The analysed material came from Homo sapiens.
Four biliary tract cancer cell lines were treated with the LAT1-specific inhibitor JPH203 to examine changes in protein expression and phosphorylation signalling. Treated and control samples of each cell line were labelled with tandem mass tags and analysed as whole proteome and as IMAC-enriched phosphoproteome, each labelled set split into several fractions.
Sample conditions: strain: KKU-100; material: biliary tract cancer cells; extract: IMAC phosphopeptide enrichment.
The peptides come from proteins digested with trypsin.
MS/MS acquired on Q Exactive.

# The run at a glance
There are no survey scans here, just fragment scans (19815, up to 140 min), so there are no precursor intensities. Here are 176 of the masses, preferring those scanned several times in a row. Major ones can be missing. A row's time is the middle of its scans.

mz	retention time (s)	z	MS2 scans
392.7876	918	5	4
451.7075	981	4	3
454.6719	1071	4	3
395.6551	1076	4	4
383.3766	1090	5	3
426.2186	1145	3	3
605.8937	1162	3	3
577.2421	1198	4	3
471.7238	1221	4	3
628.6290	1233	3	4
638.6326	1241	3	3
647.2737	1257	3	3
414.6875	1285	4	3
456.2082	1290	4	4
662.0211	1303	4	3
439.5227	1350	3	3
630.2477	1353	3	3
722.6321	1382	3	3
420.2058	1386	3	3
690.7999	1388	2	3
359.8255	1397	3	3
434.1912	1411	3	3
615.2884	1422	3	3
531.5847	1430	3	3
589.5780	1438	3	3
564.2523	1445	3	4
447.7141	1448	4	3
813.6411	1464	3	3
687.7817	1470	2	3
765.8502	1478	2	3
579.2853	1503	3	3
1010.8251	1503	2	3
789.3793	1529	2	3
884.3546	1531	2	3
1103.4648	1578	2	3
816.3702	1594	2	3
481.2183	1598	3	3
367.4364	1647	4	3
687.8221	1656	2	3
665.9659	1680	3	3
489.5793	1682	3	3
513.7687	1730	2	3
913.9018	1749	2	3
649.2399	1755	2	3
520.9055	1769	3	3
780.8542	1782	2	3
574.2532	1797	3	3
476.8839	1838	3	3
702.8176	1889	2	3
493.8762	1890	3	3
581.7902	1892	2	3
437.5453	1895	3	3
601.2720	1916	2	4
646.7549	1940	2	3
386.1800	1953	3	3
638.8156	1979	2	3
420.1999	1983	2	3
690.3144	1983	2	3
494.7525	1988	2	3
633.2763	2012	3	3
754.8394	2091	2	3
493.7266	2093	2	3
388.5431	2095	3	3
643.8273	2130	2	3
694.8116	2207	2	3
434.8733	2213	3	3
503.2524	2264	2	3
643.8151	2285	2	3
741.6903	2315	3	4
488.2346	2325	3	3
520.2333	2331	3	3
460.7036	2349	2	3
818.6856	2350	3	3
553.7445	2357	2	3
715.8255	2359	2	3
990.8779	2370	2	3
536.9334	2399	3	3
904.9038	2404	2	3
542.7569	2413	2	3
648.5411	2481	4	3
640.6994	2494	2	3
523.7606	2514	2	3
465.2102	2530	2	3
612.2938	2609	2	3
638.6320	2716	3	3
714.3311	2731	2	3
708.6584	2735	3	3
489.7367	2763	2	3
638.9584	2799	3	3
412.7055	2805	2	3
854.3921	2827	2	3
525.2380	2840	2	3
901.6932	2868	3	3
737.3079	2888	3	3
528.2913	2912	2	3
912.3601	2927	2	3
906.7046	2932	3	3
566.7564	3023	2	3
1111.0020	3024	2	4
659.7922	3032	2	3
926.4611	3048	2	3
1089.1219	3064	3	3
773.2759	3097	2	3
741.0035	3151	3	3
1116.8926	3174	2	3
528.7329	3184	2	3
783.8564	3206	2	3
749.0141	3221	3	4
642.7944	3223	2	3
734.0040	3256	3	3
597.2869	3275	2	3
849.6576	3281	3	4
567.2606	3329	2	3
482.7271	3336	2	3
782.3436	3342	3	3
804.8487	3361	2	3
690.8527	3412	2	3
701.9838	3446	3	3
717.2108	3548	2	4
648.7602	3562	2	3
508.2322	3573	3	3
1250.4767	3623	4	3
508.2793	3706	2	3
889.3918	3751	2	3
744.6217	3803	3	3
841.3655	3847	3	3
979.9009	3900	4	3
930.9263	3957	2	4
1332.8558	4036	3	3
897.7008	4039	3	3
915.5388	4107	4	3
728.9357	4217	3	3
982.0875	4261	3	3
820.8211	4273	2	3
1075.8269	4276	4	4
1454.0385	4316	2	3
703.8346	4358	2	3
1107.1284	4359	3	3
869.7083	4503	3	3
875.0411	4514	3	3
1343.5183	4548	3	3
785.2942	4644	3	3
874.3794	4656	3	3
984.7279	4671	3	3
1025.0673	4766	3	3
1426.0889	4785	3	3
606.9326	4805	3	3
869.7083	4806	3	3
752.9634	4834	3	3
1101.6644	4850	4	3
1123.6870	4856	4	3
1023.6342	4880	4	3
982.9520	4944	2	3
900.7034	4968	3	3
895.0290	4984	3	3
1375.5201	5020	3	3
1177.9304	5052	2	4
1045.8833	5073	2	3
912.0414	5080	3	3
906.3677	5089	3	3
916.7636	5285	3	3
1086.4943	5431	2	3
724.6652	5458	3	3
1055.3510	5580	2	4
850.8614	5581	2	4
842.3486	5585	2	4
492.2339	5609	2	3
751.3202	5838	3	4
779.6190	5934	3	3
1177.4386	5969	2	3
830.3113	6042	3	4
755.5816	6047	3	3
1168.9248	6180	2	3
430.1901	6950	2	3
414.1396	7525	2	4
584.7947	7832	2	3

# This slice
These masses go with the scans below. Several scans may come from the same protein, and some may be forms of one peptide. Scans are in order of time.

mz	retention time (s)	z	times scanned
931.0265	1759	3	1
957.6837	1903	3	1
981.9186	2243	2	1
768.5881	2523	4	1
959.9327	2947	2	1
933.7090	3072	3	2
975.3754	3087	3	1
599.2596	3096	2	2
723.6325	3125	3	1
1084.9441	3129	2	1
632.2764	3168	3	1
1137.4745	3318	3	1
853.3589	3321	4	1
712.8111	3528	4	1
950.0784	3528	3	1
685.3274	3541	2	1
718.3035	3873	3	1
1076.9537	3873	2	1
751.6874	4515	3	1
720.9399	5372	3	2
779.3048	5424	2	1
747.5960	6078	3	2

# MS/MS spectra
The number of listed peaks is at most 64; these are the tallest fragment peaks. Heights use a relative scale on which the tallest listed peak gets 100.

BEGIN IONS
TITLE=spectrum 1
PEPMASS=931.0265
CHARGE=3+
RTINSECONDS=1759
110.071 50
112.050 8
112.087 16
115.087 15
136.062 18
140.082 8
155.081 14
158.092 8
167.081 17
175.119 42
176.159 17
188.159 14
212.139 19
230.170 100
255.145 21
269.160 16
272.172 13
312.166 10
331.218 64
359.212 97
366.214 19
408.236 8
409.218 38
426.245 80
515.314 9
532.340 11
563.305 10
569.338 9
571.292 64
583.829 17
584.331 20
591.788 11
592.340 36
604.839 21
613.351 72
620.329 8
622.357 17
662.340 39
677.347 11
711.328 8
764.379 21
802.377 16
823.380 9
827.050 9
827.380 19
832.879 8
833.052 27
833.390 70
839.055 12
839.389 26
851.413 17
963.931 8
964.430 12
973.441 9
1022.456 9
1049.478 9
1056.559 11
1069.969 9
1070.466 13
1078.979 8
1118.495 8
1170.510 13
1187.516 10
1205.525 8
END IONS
Ion assignments: 175.119: y1 +R; 272.172: y2 +P; 426.245: y4 +PG; 563.305: y5 +H; 620.329: y6 +G; 677.347: y7 +G; 764.379: y8 +S; 851.413: y9 +S; 359.212: b1 +[+229.1629]-E; 571.292: b3 +PD; 802.377: b6 +SGS; 591.788: b9++ +HSR; 158.092: y1-NH3; 255.145: y2-NH3; 312.166: y3-NH3; 408.236: y4-H2O; 409.218: y4-NH3; 1049.478: y11-H3PO4; 331.218: a1; 155.081: internal PG; 110.071: imm. H; 112.087: imm. R-NH3; 230.170: intact tag
Top candidate: [+229.1629]-EPDSGSHSRQS[+79.9663]S[+79.9663]T[+79.9663]DSSGGHPGPR (less likely, 30%); alternatively [+229.1629]-EPDSGSHSRQS[+79.9663]S[+79.9663]TDS[+79.9663]SGGHPGPR (less likely, 20%); alternatively [+229.1629]-EPDSGSHS[+79.9663]RQSS[+79.9663]T[+79.9663]DSSGGHPGPR (less likely, 10%); alternatively [+229.1629]-EPDSGSHS[+79.9663]RQSS[+79.9663]TDS[+79.9663]SGGHPGPR (less likely, 10%); alternatively something unlisted (less likely, 30%)

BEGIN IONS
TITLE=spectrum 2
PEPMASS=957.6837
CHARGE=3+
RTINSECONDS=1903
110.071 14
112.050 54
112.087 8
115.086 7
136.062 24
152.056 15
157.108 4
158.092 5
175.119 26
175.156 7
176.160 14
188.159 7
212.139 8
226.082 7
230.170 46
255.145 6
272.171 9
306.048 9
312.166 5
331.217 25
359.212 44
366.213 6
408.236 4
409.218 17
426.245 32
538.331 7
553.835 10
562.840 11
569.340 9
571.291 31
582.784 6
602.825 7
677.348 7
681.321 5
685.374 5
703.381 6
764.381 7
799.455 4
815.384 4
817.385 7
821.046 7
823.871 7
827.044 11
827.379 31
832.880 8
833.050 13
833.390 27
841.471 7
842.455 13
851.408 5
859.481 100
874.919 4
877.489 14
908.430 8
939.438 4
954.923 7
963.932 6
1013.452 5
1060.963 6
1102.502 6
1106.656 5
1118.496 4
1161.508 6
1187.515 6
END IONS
Ion assignments: 175.119: y1 +R; 272.171: y2 +P; 426.245: y4 +PG; 677.348: y7 +GGH; 764.381: y8 +S; 851.408: y9 +S; 359.212: b1 +[+229.1629]-E; 571.291: b3 +PD; 939.438: b7; 157.108: y1-H2O; 158.092: y1-NH3; 255.145: y2-NH3; 312.166: y3-NH3; 408.236: y4-H2O; 409.218: y4-NH3; 582.784: b9-H3PO4++; 331.217: a1; 110.071: imm. H; 112.087: imm. R-NH3; 230.170: intact tag
Top candidate: [+229.1629]-EPDSGSHS[+79.9663]RQS[+79.9663]S[+79.9663]T[+79.9663]DSSGGHPGPR (less likely, 20%); alternatively [+229.1629]-EPDSGSHS[+79.9663]RQSS[+79.9663]T[+79.9663]DS[+79.9663]SGGHPGPR (less likely, 10%); alternatively [+229.1629]-EPDSGSHS[+79.9663]RQS[+79.9663]S[+79.9663]TDS[+79.9663]SGGHPGPR (less likely, 10%); alternatively [+229.1629]-EPDS[+79.9663]GSHSRQS[+79.9663]S[+79.9663]T[+79.9663]DSSGGHPGPR (less likely, 5%); alternatively something unlisted (about even, 55%)

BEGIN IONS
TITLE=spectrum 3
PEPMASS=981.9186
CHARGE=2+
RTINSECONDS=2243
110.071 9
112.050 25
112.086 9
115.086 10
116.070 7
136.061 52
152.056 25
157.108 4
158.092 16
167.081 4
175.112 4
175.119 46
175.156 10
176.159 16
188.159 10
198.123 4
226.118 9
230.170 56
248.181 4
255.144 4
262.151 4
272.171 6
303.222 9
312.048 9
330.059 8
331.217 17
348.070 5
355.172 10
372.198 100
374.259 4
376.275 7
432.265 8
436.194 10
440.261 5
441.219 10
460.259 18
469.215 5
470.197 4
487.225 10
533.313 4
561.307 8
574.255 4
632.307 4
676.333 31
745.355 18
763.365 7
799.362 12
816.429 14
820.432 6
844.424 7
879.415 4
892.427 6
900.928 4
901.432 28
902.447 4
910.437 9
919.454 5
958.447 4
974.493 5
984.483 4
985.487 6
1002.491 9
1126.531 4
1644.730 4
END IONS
Ion assignments: 175.119: y1 +R; 436.194: y4 +GGM[+15.9949]; 331.217: b1 +[+229.1629]-T; 460.259: b2 +E; 561.307: b3 +T; 676.333: b4 +D; 763.365: b5 +S; 919.454: b7 +VG; 157.108: y1-H2O; 158.092: y1-NH3; 372.198: y4-CH4SO; 487.225: y5-CH4SO; 745.355: b5-H2O; 844.424: b6-H2O; 1002.491: b8-H2O; 303.222: a1; 432.265: a2; 533.313: a3; 112.086: imm. R-NH3; 230.170: intact tag
Top candidate: [+229.1629]-TETDSVGTPQS[+79.9663]N[+0.9840]GGM[+15.9949]R (about even, 50%); alternatively [+229.1629]-TETDSVGT[+79.9663]PQSNGGM[+15.9949]R picked at isotope +1 (less likely, 15%); alternatively [+229.1629]-TETDSVGTPQ[+0.9840]S[+79.9663]NGGM[+15.9949]R (less likely, 5%); alternatively something unlisted (less likely, 30%)

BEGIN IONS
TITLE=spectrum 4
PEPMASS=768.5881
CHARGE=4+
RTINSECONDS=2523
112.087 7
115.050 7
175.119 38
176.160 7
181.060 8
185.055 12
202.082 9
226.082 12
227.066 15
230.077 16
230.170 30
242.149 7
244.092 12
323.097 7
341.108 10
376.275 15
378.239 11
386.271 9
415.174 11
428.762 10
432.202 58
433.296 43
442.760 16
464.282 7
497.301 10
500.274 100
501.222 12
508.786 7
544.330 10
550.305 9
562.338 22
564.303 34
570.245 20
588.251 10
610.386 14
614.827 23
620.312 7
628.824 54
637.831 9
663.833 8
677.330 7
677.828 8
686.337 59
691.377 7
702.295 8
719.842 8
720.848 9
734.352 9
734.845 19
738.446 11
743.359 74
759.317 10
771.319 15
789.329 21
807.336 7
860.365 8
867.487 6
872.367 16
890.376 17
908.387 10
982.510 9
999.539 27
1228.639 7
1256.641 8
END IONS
Ion assignments: 175.119: y1 +R; 432.202: y3 +PC[+57.0215]; 386.271: b1 +[+229.1629]-R; 378.239: b4++ +QLQ; 442.760: b5++ +E; 999.539: b6 +D; 500.274: b6++; 564.303: b7++ +Q; 1256.641: b8 +E; 628.824: b8++; 686.337: b9++ +N[+0.9840]; 743.359: b10++ +N; 415.174: y3-NH3; 501.222: y4-H2O; 588.251: y5-H3PO4; 702.295: y6-H3PO4; 789.329: y7-H3PO4; 890.376: y8-H3PO4; 497.301: b2-NH3; 610.386: b3-NH3; 738.446: b4-NH3; 867.487: b5-NH3; 982.510: b6-NH3; 620.312: b8-NH3++; 677.330: b9-H2O++; 677.828: b9-NH3++; 734.352: b10-H2O++; 734.845: b10-NH3++; 1228.639: a8; 202.082: internal SN; 230.077: internal N[+0.9840]N; 242.149: internal QL; 244.092: internal DQ; 112.087: imm. R-NH3; 230.170: intact tag
Top candidate: [+229.1629]-RQLQEDQEN[+0.9840]NLQDNQTSNS[+79.9663]SPC[+57.0215]R (more likely than not, 80%); alternatively [+229.1629]-RQLQEDQENN[+0.9840]LQDNQTSNS[+79.9663]SPC[+57.0215]R (less likely, 5%); alternatively something unlisted (less likely, 15%)

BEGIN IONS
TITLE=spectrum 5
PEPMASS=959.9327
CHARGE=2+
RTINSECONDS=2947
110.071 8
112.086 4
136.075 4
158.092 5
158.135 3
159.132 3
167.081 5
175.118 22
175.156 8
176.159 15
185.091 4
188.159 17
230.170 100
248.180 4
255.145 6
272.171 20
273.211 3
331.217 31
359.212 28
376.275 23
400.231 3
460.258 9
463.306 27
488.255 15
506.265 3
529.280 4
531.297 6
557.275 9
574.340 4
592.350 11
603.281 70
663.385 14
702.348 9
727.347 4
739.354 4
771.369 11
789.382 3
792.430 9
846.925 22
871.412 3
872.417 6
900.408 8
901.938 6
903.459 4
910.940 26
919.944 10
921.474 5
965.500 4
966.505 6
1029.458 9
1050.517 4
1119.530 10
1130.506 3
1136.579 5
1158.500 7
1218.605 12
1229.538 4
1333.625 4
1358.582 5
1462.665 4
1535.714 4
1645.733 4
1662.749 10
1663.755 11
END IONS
Ion assignments: 376.275: y1 +K[+229.1629]; 463.306: y2 +S; 592.350: y3 +E; 663.385: y4 +A; 792.430: y5 +E; 921.474: y6 +E; 1050.517: y7 +E; 359.212: b1 +[+229.1629]-E; 488.255: b2 +E; 603.281: b3 +D; 702.348: b4 +V; 574.340: y3-H2O; 903.459: y6-H2O; 1119.530: y8-H3PO4; 1218.605: y9-H3PO4; 1333.625: y10-H3PO4; 1462.665: y11-H3PO4; 771.369: b5-H3PO4; 900.408: b6-H3PO4; 1029.458: b7-H3PO4; 1158.500: b8-H3PO4; 1229.538: b9-H3PO4; 1358.582: b10-H3PO4; 331.217: a1; 460.258: a2; 910.940: parent-H3PO4++; 230.170: intact tag
Top candidate: [+229.1629]-EEDVS[+79.9663]EEEAESK[+229.1629] (almost certain, 99%)

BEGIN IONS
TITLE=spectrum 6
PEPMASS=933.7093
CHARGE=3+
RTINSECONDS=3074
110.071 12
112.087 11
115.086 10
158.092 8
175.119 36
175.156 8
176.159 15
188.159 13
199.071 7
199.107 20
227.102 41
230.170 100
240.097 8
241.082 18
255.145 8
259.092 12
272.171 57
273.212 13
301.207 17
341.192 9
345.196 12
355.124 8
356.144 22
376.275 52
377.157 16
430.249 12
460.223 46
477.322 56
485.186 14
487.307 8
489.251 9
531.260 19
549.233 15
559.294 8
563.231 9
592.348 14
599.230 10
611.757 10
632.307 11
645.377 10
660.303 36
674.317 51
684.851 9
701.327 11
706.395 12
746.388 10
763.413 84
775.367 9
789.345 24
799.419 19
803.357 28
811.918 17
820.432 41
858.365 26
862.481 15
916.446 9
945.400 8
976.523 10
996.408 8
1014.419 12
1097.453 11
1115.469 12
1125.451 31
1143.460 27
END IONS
Ion assignments: 376.275: y1 +K[+229.1629]; 477.322: y2 +T; 592.348: y3 +D; 706.395: y4 +N; 763.413: y5 +G; 862.481: y6 +V; 976.523: y7 +N; 345.196: b1 +[+229.1629]-D; 460.223: b2 +D; 531.260: b3 +A; 660.303: b4 +E; 789.345: b5 +E; 746.388: y5-NH3; 858.365: b6-H3PO4; 945.400: b7-H3PO4; 632.307: a4; 356.144: internal EPE; 485.186: internal EPEE; 599.230: internal PEEEN; 230.170: intact tag
Top candidate: [+229.1629]-DDAEES[+79.9663]SS[+79.9663]EPEEENVGNDTK[+229.1629] (more likely than not, 70%); alternatively [+229.1629]-DDAEESS[+79.9663]S[+79.9663]EPEEENVGNDTK[+229.1629] (less likely, 20%); alternatively [+229.1629]-DDAEES[+79.9663]S[+79.9663]SEPEEENVGNDTK[+229.1629] (less likely, 5%)

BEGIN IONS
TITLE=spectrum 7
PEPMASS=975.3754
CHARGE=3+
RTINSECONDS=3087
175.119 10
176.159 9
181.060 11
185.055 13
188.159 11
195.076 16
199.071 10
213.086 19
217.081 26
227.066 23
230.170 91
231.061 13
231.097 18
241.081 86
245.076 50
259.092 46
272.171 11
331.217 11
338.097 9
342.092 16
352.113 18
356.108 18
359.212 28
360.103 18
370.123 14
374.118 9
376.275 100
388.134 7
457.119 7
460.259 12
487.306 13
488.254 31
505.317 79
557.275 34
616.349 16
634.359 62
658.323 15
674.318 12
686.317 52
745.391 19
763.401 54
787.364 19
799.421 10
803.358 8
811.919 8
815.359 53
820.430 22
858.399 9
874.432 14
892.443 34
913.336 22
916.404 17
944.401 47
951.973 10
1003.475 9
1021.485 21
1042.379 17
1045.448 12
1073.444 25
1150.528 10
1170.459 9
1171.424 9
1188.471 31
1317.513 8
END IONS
Ion assignments: 376.275: y1 +K[+229.1629]; 505.317: y2 +E; 634.359: y3 +E; 763.401: y4 +E; 892.443: y5 +E; 1021.485: y6 +E; 1150.528: y7 +E; 359.212: b1 +[+229.1629]-E; 488.254: b2 +E; 913.336: b5 +S[+79.9663]EE; 1042.379: b6 +E; 1171.424: b7 +E; 487.306: y2-H2O; 616.349: y3-H2O; 745.391: y4-H2O; 874.432: y5-H2O; 1003.475: y6-H2O; 557.275: b3-H3PO4; 686.317: b4-H3PO4; 815.359: b5-H3PO4; 944.401: b6-H3PO4; 1073.444: b7-H3PO4; 1188.471: b8-H3PO4; 1317.513: b9-H3PO4; 331.217: a1; 460.259: a2; 217.081: internal ED-CO; 227.066: internal ED-H2O; 231.061: internal DD; 231.097: internal EE-CO; 241.081: internal EE-H2O; 245.076: internal ED; 259.092: internal EE; 342.092: internal DED-H2O; 356.108: internal EED-H2O; 360.103: internal DED; 370.123: internal EEE-H2O; 374.118: internal EED; 388.134: internal EEE; 230.170: intact tag
Top candidate: [+229.1629]-EES[+79.9663]EEEEDEDDEEEEEEEK[+229.1629] (almost certain, 99%)

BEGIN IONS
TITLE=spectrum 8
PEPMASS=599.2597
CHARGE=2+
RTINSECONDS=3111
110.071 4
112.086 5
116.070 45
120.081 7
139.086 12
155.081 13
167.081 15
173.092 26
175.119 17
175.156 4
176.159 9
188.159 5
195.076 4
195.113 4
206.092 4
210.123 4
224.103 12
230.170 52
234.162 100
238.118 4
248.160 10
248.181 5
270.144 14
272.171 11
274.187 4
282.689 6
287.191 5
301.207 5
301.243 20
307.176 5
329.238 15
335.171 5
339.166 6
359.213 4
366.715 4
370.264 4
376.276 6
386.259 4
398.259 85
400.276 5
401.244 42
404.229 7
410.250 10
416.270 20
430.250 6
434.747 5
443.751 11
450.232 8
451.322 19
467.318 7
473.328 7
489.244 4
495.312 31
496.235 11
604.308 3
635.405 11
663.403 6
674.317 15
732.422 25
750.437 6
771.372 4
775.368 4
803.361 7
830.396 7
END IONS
Ion assignments: 116.070: y1 +P; 173.092: y2 +G; 270.144: y3 +P; 329.238: b1 +[+229.1629]-V; 496.235: b2 +S[+79.9663]; 155.081: y2-H2O; 339.166: y4-H3PO4; 604.308: y7-H3PO4; 398.259: b2-H3PO4; 495.312: b3-H3PO4; 663.403: b5-H3PO4; 830.396: b6-H3PO4; 301.243: a1; 230.170: intact tag
Top candidate: [+229.1629]-VS[+79.9663]PPAS[+79.9663]PGP (almost certain, 99%)

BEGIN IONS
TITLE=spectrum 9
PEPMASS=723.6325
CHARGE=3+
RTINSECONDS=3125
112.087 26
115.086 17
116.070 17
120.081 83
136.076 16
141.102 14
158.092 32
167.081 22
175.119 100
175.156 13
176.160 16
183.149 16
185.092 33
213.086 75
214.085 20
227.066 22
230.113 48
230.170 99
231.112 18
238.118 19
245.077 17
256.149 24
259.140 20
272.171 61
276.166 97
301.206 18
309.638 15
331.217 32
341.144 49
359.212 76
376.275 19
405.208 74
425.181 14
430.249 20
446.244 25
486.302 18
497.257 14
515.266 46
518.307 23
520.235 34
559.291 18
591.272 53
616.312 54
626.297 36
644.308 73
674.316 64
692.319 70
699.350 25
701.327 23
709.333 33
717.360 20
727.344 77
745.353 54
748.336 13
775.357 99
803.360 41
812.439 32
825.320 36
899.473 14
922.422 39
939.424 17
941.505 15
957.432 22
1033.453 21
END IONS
Ion assignments: 175.119: y1 +R; 276.166: y2 +T; 405.208: y3 +E; 520.235: y4 +D; 591.272: y5 +A; 692.319: y6 +T; 359.212: b1 +[+229.1629]-E; 446.244: b2 +S; 158.092: y1-NH3; 259.140: y2-NH3; 775.357: y7-CH4SO; 922.422: y8-CH4SO; 515.266: b3-H2O; 644.308: b4-H2O; 745.353: b5-H3PO4; 825.320: b5-H2O; 957.432: b7-H3PO4; 331.217: a1; 185.092: internal PD-CO; 213.086: internal PD; 227.066: internal DE-H2O; 245.077: internal DE; 341.144: internal PDQ; 112.087: imm. R-NH3; 120.081: imm. F; 230.170: intact tag
Top candidate: [+229.1629]-ESSET[+79.9663]PDQFM[+15.9949]TADETR (about even, 55%); alternatively [+229.1629]-ESS[+79.9663]ETPDQFM[+15.9949]TADETR (about even, 40%)

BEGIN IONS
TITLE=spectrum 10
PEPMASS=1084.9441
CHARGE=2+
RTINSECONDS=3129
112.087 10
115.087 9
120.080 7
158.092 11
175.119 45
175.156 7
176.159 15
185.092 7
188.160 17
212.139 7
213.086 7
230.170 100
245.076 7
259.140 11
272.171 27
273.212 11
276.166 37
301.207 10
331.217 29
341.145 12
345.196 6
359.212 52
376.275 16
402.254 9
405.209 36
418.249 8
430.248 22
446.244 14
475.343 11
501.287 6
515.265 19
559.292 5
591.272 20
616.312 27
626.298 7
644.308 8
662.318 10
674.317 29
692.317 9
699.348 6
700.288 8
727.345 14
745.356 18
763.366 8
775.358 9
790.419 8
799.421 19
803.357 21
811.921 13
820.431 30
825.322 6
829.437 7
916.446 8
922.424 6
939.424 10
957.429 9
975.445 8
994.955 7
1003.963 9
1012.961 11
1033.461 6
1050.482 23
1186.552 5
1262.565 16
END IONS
Ion assignments: 175.119: y1 +R; 276.166: y2 +T; 405.209: y3 +E; 591.272: y5 +AD; 359.212: b1 +[+229.1629]-E; 446.244: b2 +S; 662.318: b4 +SE; 763.366: b5 +T; 975.445: b7 +PD; 158.092: y1-NH3; 259.140: y2-NH3; 515.265: b3-H2O; 644.308: b4-H2O; 745.356: b5-H2O; 957.429: b7-H2O; 331.217: a1; 418.249: a2; 341.145: internal PDQ; 112.087: imm. R-NH3; 120.080: imm. F; 230.170: intact tag
Top candidate: [+229.1629]-ESSETPDQFM[+15.9949]T[+79.9663]ADETR (highly likely, 90%); alternatively [+229.1629]-ESSET[+79.9663]PDQFM[+15.9949]TADETR (less likely, 5%)

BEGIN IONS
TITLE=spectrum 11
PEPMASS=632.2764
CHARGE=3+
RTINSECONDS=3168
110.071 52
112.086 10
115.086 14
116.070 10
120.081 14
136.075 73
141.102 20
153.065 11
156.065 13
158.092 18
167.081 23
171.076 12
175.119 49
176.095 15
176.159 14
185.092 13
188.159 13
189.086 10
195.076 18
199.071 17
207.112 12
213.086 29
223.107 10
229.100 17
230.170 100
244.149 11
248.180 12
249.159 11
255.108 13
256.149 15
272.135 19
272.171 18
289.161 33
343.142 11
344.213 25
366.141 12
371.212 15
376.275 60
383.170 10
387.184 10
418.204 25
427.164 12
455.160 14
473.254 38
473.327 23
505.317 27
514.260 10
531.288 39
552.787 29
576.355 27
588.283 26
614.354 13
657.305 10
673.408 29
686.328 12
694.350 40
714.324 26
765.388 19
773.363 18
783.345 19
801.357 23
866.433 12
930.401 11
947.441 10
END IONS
Ion assignments: 175.119: y1 +R; 289.161: y2 +N; 418.204: y3 +E; 531.288: y4 +L; 694.350: y5 +Y; 765.388: y6 +A; 866.433: y7 +T; 344.213: b1 +[+229.1629]-N; 473.254: b2 +E; 588.283: b3 +D; 158.092: y1-NH3; 272.135: y2-NH3; 514.260: y4-NH3; 657.305: b4-H3PO4; 714.324: b5-H3PO4; 801.357: b6-H3PO4; 930.401: b7-H3PO4; 112.086: imm. R-NH3; 136.075: imm. Y; 230.170: intact tag
Top candidate: [+229.1629]-NEDS[+79.9663]GSETAYLENR picked at isotope +1 (more likely than not, 80%); alternatively [+229.1629]-NEDSGS[+79.9663]ETAYLENR picked at isotope +1 (less likely, 15%)

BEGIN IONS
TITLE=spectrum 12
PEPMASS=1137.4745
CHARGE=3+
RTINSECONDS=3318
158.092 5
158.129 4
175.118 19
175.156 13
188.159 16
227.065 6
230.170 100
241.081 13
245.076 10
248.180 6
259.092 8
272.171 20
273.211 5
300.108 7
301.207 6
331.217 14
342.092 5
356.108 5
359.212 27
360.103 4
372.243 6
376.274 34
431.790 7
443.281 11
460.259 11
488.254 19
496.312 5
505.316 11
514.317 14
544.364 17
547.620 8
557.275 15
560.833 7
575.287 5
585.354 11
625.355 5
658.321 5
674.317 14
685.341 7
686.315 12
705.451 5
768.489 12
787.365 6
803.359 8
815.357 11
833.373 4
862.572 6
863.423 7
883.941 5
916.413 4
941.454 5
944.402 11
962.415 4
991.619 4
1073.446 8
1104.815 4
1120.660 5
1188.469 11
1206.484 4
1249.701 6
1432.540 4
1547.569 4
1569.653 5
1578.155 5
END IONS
Compared with scan 7, the neutral mass is about 486.30 Da heavier. The peaks in common include that scan's b1, b2, y1 and y2. Moved by the same mass: scan 7's y3 to 1120.660 (y5 here), y4 to 1249.701 (y6 here).
Ion assignments: 376.274: y1 +K[+229.1629]; 505.316: y2 +E; 862.572: y3 +K[+229.1629]; 431.790: y3++; 991.619: y4 +E; 496.312: y4++; 1120.660: y5 +E; 560.833: y5++; 1249.701: y6 +E; 625.355: y6++; 359.212: b1 +[+229.1629]-E; 488.254: b2 +E; 557.275: b3-H3PO4; 686.315: b4-H3PO4; 815.357: b5-H3PO4; 944.402: b6-H3PO4; 1073.446: b7-H3PO4; 1188.469: b8-H3PO4; 1432.540: b10-H3PO4; 1547.569: b11-H3PO4; 331.217: a1; 460.259: a2; 1104.815: parent-H3PO4+++; 342.092: internal DED-H2O; 360.103: internal DED; 230.170: intact tag
Top candidate: [+229.1629]-EES[+79.9663]EEEEDEDDEEEEEEEK[+229.1629]EK[+229.1629] (almost certain, 99%)

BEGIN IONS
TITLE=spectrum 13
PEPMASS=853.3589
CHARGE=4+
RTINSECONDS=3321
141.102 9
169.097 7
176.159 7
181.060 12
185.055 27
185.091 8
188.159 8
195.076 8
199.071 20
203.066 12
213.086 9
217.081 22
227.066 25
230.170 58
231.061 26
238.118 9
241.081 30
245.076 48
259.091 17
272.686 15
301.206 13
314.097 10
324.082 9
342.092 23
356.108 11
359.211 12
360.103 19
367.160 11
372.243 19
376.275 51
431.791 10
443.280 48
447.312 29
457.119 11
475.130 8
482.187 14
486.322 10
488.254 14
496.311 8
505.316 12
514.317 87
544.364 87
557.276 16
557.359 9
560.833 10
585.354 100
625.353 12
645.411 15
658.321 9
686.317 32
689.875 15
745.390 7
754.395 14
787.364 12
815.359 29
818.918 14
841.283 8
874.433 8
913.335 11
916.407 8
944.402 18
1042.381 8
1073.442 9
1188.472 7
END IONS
Same neutral mass as scan 12, in a different charge state and at about the same time. Shared peaks include scan 12's b1, b2, y1, y2, y3++, y4++, y5++ and y6++.
Ion assignments: 376.275: y1 +K[+229.1629]; 505.316: y2 +E; 431.791: y3++ +K[+229.1629]; 496.311: y4++ +E; 560.833: y5++ +E; 625.353: y6++ +E; 689.875: y7++ +E; 754.395: y8++ +E; 818.918: y9++ +E; 359.211: b1 +[+229.1629]-E; 488.254: b2 +E; 913.335: b5 +S[+79.9663]EE; 1042.381: b6 +E; 745.390: y8-H2O++; 874.433: y10-H2O++; 557.276: b3-H3PO4; 686.317: b4-H3PO4; 815.359: b5-H3PO4; 944.402: b6-H3PO4; 1073.442: b7-H3PO4; 1188.472: b8-H3PO4; 342.092: internal DED-H2O; 360.103: internal DED; 475.130: internal DEDD; 230.170: intact tag
Top candidate: [+229.1629]-EES[+79.9663]EEEEDEDDEEEEEEEK[+229.1629]EK[+229.1629] (almost certain, 99%)

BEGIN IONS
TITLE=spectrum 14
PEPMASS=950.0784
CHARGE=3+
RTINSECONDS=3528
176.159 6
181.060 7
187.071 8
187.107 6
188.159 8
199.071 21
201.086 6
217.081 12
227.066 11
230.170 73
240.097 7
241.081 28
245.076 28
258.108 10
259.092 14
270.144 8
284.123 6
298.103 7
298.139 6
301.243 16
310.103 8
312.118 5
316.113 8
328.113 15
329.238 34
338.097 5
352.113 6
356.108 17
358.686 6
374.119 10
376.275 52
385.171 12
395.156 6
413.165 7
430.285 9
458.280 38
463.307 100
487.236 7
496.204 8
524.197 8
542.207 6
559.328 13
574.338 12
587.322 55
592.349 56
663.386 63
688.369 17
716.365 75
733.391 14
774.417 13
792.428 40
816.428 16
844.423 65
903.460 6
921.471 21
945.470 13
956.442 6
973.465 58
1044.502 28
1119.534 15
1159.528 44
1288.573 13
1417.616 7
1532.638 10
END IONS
Compared with scan 5, the neutral mass is about 929.36 Da heavier. Recurring here: that scan's y1, y2, y3, y4, y5 and y6. Shifted by that mass: scan 5's b1 to 1288.573 (b9 here), b2 to 1417.616 (b10 here), b3 to 1532.638 (b11 here).
Ion assignments: 376.275: y1 +K[+229.1629]; 463.307: y2 +S; 592.349: y3 +E; 663.386: y4 +A; 792.428: y5 +E; 921.471: y6 +E; 329.238: b1 +[+229.1629]-V; 458.280: b2 +E; 587.322: b3 +E; 716.365: b4 +E; 844.423: b5 +Q; 973.465: b6 +E; 1044.502: b7 +A; 1159.528: b8 +D; 1288.573: b9 +E; 1417.616: b10 +E; 1532.638: b11 +D; 574.338: y3-H2O; 774.417: y5-H2O; 903.460: y6-H2O; 1119.534: y8-H3PO4; 956.442: b6-NH3; 301.243: a1; 430.285: a2; 559.328: a3; 688.369: a4; 816.428: a5; 945.470: a6; 187.071: internal AD; 199.071: internal ES-H2O; 201.086: internal EA; 217.081: internal ES; 227.066: internal DE-H2O; 240.097: internal EQ-H2O; 241.081: internal EE-H2O; 245.076: internal DE; 258.108: internal EQ; 259.092: internal EE; 298.103: internal EAD-H2O; 316.113: internal EAD; 356.108: internal DEE-H2O; 374.119: internal DEE; 230.170: intact tag
Top candidate: [+229.1629]-VEEEQEADEEDVS[+79.9663]EEEAESK[+229.1629] (almost certain, 99%)

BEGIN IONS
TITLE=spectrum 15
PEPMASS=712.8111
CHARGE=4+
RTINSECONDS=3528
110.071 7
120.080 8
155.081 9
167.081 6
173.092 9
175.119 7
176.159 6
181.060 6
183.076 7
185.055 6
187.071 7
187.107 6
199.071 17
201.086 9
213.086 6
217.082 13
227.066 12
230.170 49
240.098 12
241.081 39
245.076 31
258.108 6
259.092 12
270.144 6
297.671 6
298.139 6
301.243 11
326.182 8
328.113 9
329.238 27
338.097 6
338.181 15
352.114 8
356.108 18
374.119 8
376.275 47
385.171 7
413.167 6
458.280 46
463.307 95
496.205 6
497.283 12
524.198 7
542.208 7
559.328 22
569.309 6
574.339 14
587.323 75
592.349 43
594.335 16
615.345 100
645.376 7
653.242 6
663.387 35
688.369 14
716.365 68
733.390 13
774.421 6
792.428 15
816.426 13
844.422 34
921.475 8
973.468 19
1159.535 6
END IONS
Same neutral mass as scan 14, in a different charge state and at about the same time. Shared peaks include scan 14's b6, b8, y1, y2, y3, y4, y5 and y6.
Ion assignments: 376.275: y1 +K[+229.1629]; 463.307: y2 +S; 592.349: y3 +E; 663.387: y4 +A; 792.428: y5 +E; 921.475: y6 +E; 329.238: b1 +[+229.1629]-V; 458.280: b2 +E; 587.323: b3 +E; 716.365: b4 +E; 844.422: b5 +Q; 973.468: b6 +E; 1159.535: b8 +AD; 574.339: y3-H2O; 645.376: y4-H2O; 774.421: y5-H2O; 569.309: b3-H2O; 301.243: a1; 559.328: a3; 688.369: a4; 816.426: a5; 173.092: internal EA-CO; 183.076: internal EA-H2O; 187.071: internal AD; 199.071: internal ES-H2O; 201.086: internal EA; 217.082: internal ES; 227.066: internal DE-H2O; 240.098: internal EQ-H2O; 241.081: internal EE-H2O; 245.076: internal DE; 258.108: internal EQ; 259.092: internal EE; 356.108: internal DEE-H2O; 374.119: internal DEE; 230.170: intact tag
Top candidate: [+229.1629]-VEEEQEADEEDVS[+79.9663]EEEAESK[+229.1629] (almost certain, 99%)

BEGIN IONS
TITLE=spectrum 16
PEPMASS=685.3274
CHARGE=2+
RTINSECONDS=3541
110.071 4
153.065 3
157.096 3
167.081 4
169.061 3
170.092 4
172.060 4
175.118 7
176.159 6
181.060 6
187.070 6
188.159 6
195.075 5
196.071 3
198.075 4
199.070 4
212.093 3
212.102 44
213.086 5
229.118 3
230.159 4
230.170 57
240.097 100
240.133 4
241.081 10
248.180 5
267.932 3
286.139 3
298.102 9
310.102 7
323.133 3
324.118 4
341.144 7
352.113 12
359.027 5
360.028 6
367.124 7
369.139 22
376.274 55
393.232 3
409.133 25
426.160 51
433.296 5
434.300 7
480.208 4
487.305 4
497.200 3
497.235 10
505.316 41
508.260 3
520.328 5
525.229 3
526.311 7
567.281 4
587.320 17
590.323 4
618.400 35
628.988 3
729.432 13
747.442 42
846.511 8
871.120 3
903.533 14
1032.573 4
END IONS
Ion assignments: 376.274: y1 +K[+229.1629]; 505.316: y2 +E; 618.400: y3 +L; 747.442: y4 +E; 846.511: y5 +V; 903.533: y6 +G; 1032.573: y7 +E; 487.305: y2-H2O; 729.432: y4-H2O; 240.097: b2-H3PO4; 369.139: b3-H3PO4; 426.160: b4-H3PO4; 525.229: b5-H3PO4; 157.096: internal GV; 169.061: internal EG-H2O; 187.070: internal EG; 229.118: internal VE; 286.139: internal EGV; 230.170: intact tag
Top candidate: [+42.0106]-S[+79.9663]QEGVELEK[+229.1629] (almost certain, 99%)

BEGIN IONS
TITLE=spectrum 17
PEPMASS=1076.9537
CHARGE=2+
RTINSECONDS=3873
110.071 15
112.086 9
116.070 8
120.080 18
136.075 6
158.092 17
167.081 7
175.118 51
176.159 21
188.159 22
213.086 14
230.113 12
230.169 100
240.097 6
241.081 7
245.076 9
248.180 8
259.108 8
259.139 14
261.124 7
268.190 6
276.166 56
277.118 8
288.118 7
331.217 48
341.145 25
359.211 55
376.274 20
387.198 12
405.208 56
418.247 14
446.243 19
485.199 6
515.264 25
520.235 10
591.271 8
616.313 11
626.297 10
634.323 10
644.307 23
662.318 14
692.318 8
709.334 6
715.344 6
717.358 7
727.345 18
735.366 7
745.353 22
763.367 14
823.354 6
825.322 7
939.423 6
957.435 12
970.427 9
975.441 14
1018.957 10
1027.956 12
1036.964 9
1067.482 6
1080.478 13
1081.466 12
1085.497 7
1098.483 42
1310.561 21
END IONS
Relative to scan 10, the neutral mass is about 15.98 Da lighter. The peaks in common include scan 10's b1, b2, b4, y1, y2, y3 and y5.
Ion assignments: 175.118: y1 +R; 276.166: y2 +T; 405.208: y3 +E; 520.235: y4 +D; 591.271: y5 +A; 692.318: y6 +T; 823.354: y7 +M; 970.427: y8 +F; 1098.483: y9 +Q; 1310.561: y11 +PD; 359.211: b1 +[+229.1629]-E; 446.243: b2 +S; 662.318: b4 +SE; 158.092: y1-NH3; 259.139: y2-NH3; 387.198: y3-H2O; 1080.478: y9-H2O; 1081.466: y9-NH3; 515.264: b3-H2O; 644.307: b4-H2O; 745.353: b5-H3PO4; 825.322: b5-H2O; 957.435: b7-H3PO4; 1085.497: b8-H3PO4; 331.217: a1; 418.247: a2; 634.323: a4; 1027.956: parent-H3PO4++; 213.086: internal PD; 245.076: internal DE; 288.118: internal TAD; 341.145: internal PDQ; 112.086: imm. R-NH3; 120.080: imm. F; 230.169: intact tag
Top candidate: [+229.1629]-ESSET[+79.9663]PDQFMTADETR (highly likely, 95%)

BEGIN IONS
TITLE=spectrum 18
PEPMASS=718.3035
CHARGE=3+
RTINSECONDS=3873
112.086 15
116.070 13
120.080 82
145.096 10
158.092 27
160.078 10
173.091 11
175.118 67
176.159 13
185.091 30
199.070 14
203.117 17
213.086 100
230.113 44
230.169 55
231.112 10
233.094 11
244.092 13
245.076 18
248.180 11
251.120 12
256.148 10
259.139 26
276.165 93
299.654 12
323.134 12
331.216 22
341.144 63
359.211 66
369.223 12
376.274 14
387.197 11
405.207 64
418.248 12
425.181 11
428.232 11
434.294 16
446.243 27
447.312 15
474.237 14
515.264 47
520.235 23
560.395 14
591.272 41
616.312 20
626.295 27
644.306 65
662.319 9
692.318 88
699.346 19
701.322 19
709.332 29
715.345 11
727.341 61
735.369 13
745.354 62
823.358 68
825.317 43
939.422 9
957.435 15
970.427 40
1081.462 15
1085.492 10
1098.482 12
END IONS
The same neutral mass as scan 17, at another charge and at about the same time. The peaks in common include that scan's y2, y3, y4, y5, y6, y7, y8 and y9.
Ion assignments: 175.118: y1 +R; 276.165: y2 +T; 405.207: y3 +E; 520.235: y4 +D; 591.272: y5 +A; 692.318: y6 +T; 823.358: y7 +M; 970.427: y8 +F; 1098.482: y9 +Q; 359.211: b1 +[+229.1629]-E; 446.243: b2 +S; 662.319: b4 +SE; 158.092: y1-NH3; 259.139: y2-NH3; 387.197: y3-H2O; 1081.462: y9-NH3; 428.232: b2-H2O; 515.264: b3-H2O; 644.306: b4-H2O; 745.354: b5-H3PO4; 825.317: b5-H2O; 957.435: b7-H3PO4; 1085.492: b8-H3PO4; 331.216: a1; 418.248: a2; 145.096: internal TA-CO; 173.091: internal TA; 185.091: internal PD-CO; 213.086: internal PD; 233.094: internal MT; 244.092: internal DQ; 245.076: internal DE; 341.144: internal PDQ; 112.086: imm. R-NH3; 120.080: imm. F; 230.169: intact tag
Top candidate: [+229.1629]-ESSET[+79.9663]PDQFMTADETR (more likely than not, 65%); alternatively [+229.1629]-ESS[+79.9663]ETPDQFMTADETR (less likely, 30%)

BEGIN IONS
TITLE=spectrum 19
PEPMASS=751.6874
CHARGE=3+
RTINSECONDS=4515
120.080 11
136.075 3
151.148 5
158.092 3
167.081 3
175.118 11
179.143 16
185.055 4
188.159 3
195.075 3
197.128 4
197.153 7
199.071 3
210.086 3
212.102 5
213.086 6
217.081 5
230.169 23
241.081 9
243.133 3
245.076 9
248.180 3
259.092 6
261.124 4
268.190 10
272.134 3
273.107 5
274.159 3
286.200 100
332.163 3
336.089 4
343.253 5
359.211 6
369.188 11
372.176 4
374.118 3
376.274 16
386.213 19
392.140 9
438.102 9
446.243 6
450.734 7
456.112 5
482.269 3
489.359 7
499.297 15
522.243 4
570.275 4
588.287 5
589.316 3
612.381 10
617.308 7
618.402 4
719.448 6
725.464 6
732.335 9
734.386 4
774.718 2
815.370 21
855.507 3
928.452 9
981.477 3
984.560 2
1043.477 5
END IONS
Ion assignments: 175.118: y1 +R; 386.213: y3 +PN; 499.297: y4 +L; 612.381: y5 +I; 725.464: y6 +L; 359.211: b1 +[+229.1629]-E; 446.243: b2 +S; 617.308: b4 +GN; 732.335: b5 +D; 158.092: y1-NH3; 272.134: y2-NH3; 369.188: y3-NH3; 482.269: y4-NH3; 815.370: b6-H3PO4; 928.452: b7-H3PO4; 1043.477: b8-H3PO4; 589.316: a4; 372.176: internal EEL; 374.118: internal DEE; 230.169: intact tag
Top candidate: [+229.1629]-ESGNDT[+79.9663]IDEEELILPNR (almost certain, 99%)

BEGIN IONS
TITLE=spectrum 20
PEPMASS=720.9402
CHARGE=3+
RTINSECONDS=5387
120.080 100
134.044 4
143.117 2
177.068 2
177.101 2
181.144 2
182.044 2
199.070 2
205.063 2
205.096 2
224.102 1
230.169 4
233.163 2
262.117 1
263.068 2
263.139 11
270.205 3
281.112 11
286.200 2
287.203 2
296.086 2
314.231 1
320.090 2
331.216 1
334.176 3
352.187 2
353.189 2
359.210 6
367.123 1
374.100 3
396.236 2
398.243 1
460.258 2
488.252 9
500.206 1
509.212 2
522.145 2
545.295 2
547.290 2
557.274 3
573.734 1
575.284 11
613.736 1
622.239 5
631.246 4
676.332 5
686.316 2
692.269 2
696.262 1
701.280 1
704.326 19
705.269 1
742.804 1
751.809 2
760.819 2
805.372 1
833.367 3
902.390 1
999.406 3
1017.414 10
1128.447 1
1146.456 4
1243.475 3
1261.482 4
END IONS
Ion assignments: 134.044: y1 +D; 281.112: y2 +F; 359.210: b1 +[+229.1629]-E; 488.252: b2 +E; 575.284: b3 +S; 704.326: b4 +E; 833.367: b5 +E; 557.274: b3-H2O; 686.316: b4-H2O; 902.390: b6-H3PO4; 1017.414: b7-H3PO4; 1146.456: b8-H3PO4; 1261.482: b9-H3PO4; 331.216: a1; 460.258: a2; 547.290: a3; 676.332: a4; 805.372: a5; 177.068: internal M[+15.9949]G-CO; 177.101: internal GF-CO; 205.063: internal M[+15.9949]G; 205.096: internal GF; 262.117: internal GFG; 263.068: internal DM[+15.9949]; 320.090: internal DM[+15.9949]G; 120.080: imm. F; 230.169: intact tag
Top candidate: [+229.1629]-EESEES[+79.9663]DEDM[+15.9949]GFGLFD (almost certain, 99%)

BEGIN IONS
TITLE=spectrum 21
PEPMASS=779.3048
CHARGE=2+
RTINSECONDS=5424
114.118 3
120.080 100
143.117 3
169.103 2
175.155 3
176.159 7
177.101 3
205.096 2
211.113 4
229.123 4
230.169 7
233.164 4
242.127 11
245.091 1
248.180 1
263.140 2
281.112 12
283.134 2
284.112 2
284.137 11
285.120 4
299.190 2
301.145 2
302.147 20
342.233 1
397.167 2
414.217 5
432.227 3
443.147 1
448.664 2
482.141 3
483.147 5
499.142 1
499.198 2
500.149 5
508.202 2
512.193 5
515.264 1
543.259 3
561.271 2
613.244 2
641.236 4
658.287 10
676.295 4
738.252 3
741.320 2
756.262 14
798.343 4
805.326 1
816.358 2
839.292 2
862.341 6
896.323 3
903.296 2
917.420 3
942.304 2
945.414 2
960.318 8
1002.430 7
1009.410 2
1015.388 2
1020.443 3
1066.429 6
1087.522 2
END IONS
Ion assignments: 281.112: y2 +FD; 397.167: b1 +[+229.1629]-S[+79.9663]; 512.193: b2 +D; 641.236: b3 +E; 756.262: b4 +D; 903.296: b5 +M[+15.9949]; 960.318: b6 +G; 414.217: b2-H3PO4; 543.259: b3-H3PO4; 658.287: b4-H3PO4; 738.252: b4-H2O; 805.326: b5-H3PO4; 862.341: b6-H3PO4; 896.323: b6-CH4SO; 942.304: b6-H2O; 1009.410: b7-H3PO4; 1066.429: b8-H3PO4; 613.244: a3; 177.101: internal GF-CO; 205.096: internal GF; 120.080: imm. F; 230.169: intact tag
Top candidate: [+229.1629]-S[+79.9663]DEDM[+15.9949]GFGLFD (almost certain, 99%)

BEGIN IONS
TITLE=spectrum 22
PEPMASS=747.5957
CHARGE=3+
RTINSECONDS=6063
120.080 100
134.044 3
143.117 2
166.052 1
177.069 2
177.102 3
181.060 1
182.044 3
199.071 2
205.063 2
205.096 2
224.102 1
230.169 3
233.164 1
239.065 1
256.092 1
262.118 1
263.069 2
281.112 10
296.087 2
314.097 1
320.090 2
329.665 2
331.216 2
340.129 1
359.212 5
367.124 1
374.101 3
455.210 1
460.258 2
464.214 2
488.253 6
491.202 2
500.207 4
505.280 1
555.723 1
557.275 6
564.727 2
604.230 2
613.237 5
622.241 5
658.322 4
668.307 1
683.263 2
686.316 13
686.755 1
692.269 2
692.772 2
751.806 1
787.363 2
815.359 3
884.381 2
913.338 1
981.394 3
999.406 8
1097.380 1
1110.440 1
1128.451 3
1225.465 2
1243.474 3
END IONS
Against scan 20, this peptide measures about 79.97 Da heavier. Shared peaks include scan 20's b1, b2, y1 and y2. Shifted by that mass: that scan's b5 to 913.338.
Ion assignments: 134.044: y1 +D; 281.112: y2 +F; 359.212: b1 +[+229.1629]-E; 488.253: b2 +E; 913.338: b5 +S[+79.9663]EE; 557.275: b3-H3PO4; 686.316: b4-H3PO4; 815.359: b5-H3PO4; 1097.380: b7-H3PO4; 331.216: a1; 460.258: a2; 177.069: internal M[+15.9949]G-CO; 177.102: internal GF-CO; 205.063: internal M[+15.9949]G; 205.096: internal GF; 262.118: internal GFG; 263.069: internal DM[+15.9949]; 320.090: internal DM[+15.9949]G; 120.080: imm. F; 230.169: intact tag
Top candidate: [+229.1629]-EES[+79.9663]EES[+79.9663]DEDM[+15.9949]GFGLFD (almost certain, 99%)

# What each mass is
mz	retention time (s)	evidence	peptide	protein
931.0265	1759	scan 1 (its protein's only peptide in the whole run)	[+229.1629]-EPDSGSHSRQS[+79.9663]S[+79.9663]T[+79.9663]DSSGGHPGPR (only a guess)	WWTR1, if the peptide is right (rests on one peptide)
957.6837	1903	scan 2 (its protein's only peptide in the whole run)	[+229.1629]-EPDSGSHS[+79.9663]RQS[+79.9663]S[+79.9663]T[+79.9663]DSSGGHPGPR (only a guess)	WWTR1, if the peptide is right (rests on one peptide)
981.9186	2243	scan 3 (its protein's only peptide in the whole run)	[+229.1629]-TETDSVGTPQS[+79.9663]N[+0.9840]GGM[+15.9949]R (uncertain)	RACGAP1, if the peptide is right (rests on one peptide)
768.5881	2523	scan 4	[+229.1629]-RQLQEDQEN[+0.9840]NLQDNQTSNS[+79.9663]SPC[+57.0215]R (uncertain)	PHF3
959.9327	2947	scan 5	[+229.1629]-EEDVS[+79.9663]EEEAESK[+229.1629]	TMX1
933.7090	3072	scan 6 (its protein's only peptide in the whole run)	[+229.1629]-DDAEES[+79.9663]SS[+79.9663]EPEEENVGNDTK[+229.1629] (site uncertain)	GNL2 (rests on one peptide)
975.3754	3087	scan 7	[+229.1629]-EES[+79.9663]EEEEDEDDEEEEEEEK[+229.1629]	DEK
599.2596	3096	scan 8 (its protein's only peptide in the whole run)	[+229.1629]-VS[+79.9663]PPAS[+79.9663]PGP	MMACHC (rests on one peptide)
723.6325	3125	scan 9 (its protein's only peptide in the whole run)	[+229.1629]-ESSET[+79.9663]PDQFM[+15.9949]TADETR (site uncertain)	CD44 (rests on one peptide)
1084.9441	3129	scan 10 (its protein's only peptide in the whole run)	[+229.1629]-ESSETPDQFM[+15.9949]T[+79.9663]ADETR (site uncertain)	CD44 (rests on one peptide)
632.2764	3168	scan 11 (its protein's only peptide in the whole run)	[+229.1629]-NEDS[+79.9663]GSETAYLENR picked at isotope +1 (site uncertain)	CCDC14 (rests on one peptide)
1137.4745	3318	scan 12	[+229.1629]-EES[+79.9663]EEEEDEDDEEEEEEEK[+229.1629]EK[+229.1629]	DEK
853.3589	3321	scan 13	[+229.1629]-EES[+79.9663]EEEEDEDDEEEEEEEK[+229.1629]EK[+229.1629]	DEK
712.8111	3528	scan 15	[+229.1629]-VEEEQEADEEDVS[+79.9663]EEEAESK[+229.1629]	TMX1
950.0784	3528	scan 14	[+229.1629]-VEEEQEADEEDVS[+79.9663]EEEAESK[+229.1629]	TMX1
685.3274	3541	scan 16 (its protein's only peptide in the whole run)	[+42.0106]-S[+79.9663]QEGVELEK[+229.1629]	SHFL (rests on one peptide)
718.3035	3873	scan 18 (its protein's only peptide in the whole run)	[+229.1629]-ESSET[+79.9663]PDQFMTADETR (site uncertain)	CD44 (rests on one peptide)
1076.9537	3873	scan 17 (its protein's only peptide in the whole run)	[+229.1629]-ESSET[+79.9663]PDQFMTADETR	CD44 (rests on one peptide)
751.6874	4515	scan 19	[+229.1629]-ESGNDT[+79.9663]IDEEELILPNR	PHF3
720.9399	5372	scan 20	[+229.1629]-EESEES[+79.9663]DEDM[+15.9949]GFGLFD	RPLP0P6 (or a close relative)
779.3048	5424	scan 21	[+229.1629]-S[+79.9663]DEDM[+15.9949]GFGLFD	RPLP0P6 (or a close relative)
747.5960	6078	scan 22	[+229.1629]-EES[+79.9663]EES[+79.9663]DEDM[+15.9949]GFGLFD	RPLP0P6 (or a close relative)

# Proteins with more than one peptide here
- Scans 4 and 19: 2 peptides of PHD finger protein 3 (PHF3, Q92576). These scans cover residues 96-112 and 1595-1617 of its 2039 residues.
- Scans 5, 14 and 15: 2 peptides of Thioredoxin-related transmembrane protein 1 (TMX1, Q9H3N1). These scans cover residues 235-254 of its 280 residues.
- Scans 7, 12 and 13: 2 peptides of Protein DEK (DEK, P35659). These scans cover residues 30-50 of its 375 residues.
- Scans 20, 21 and 22: 2 peptides of Putative ribosomal protein uL10-like (RPLP0P6, Q8NHW5). These scans cover residues 302-317 of its 317 residues. Each could also come from a close relative.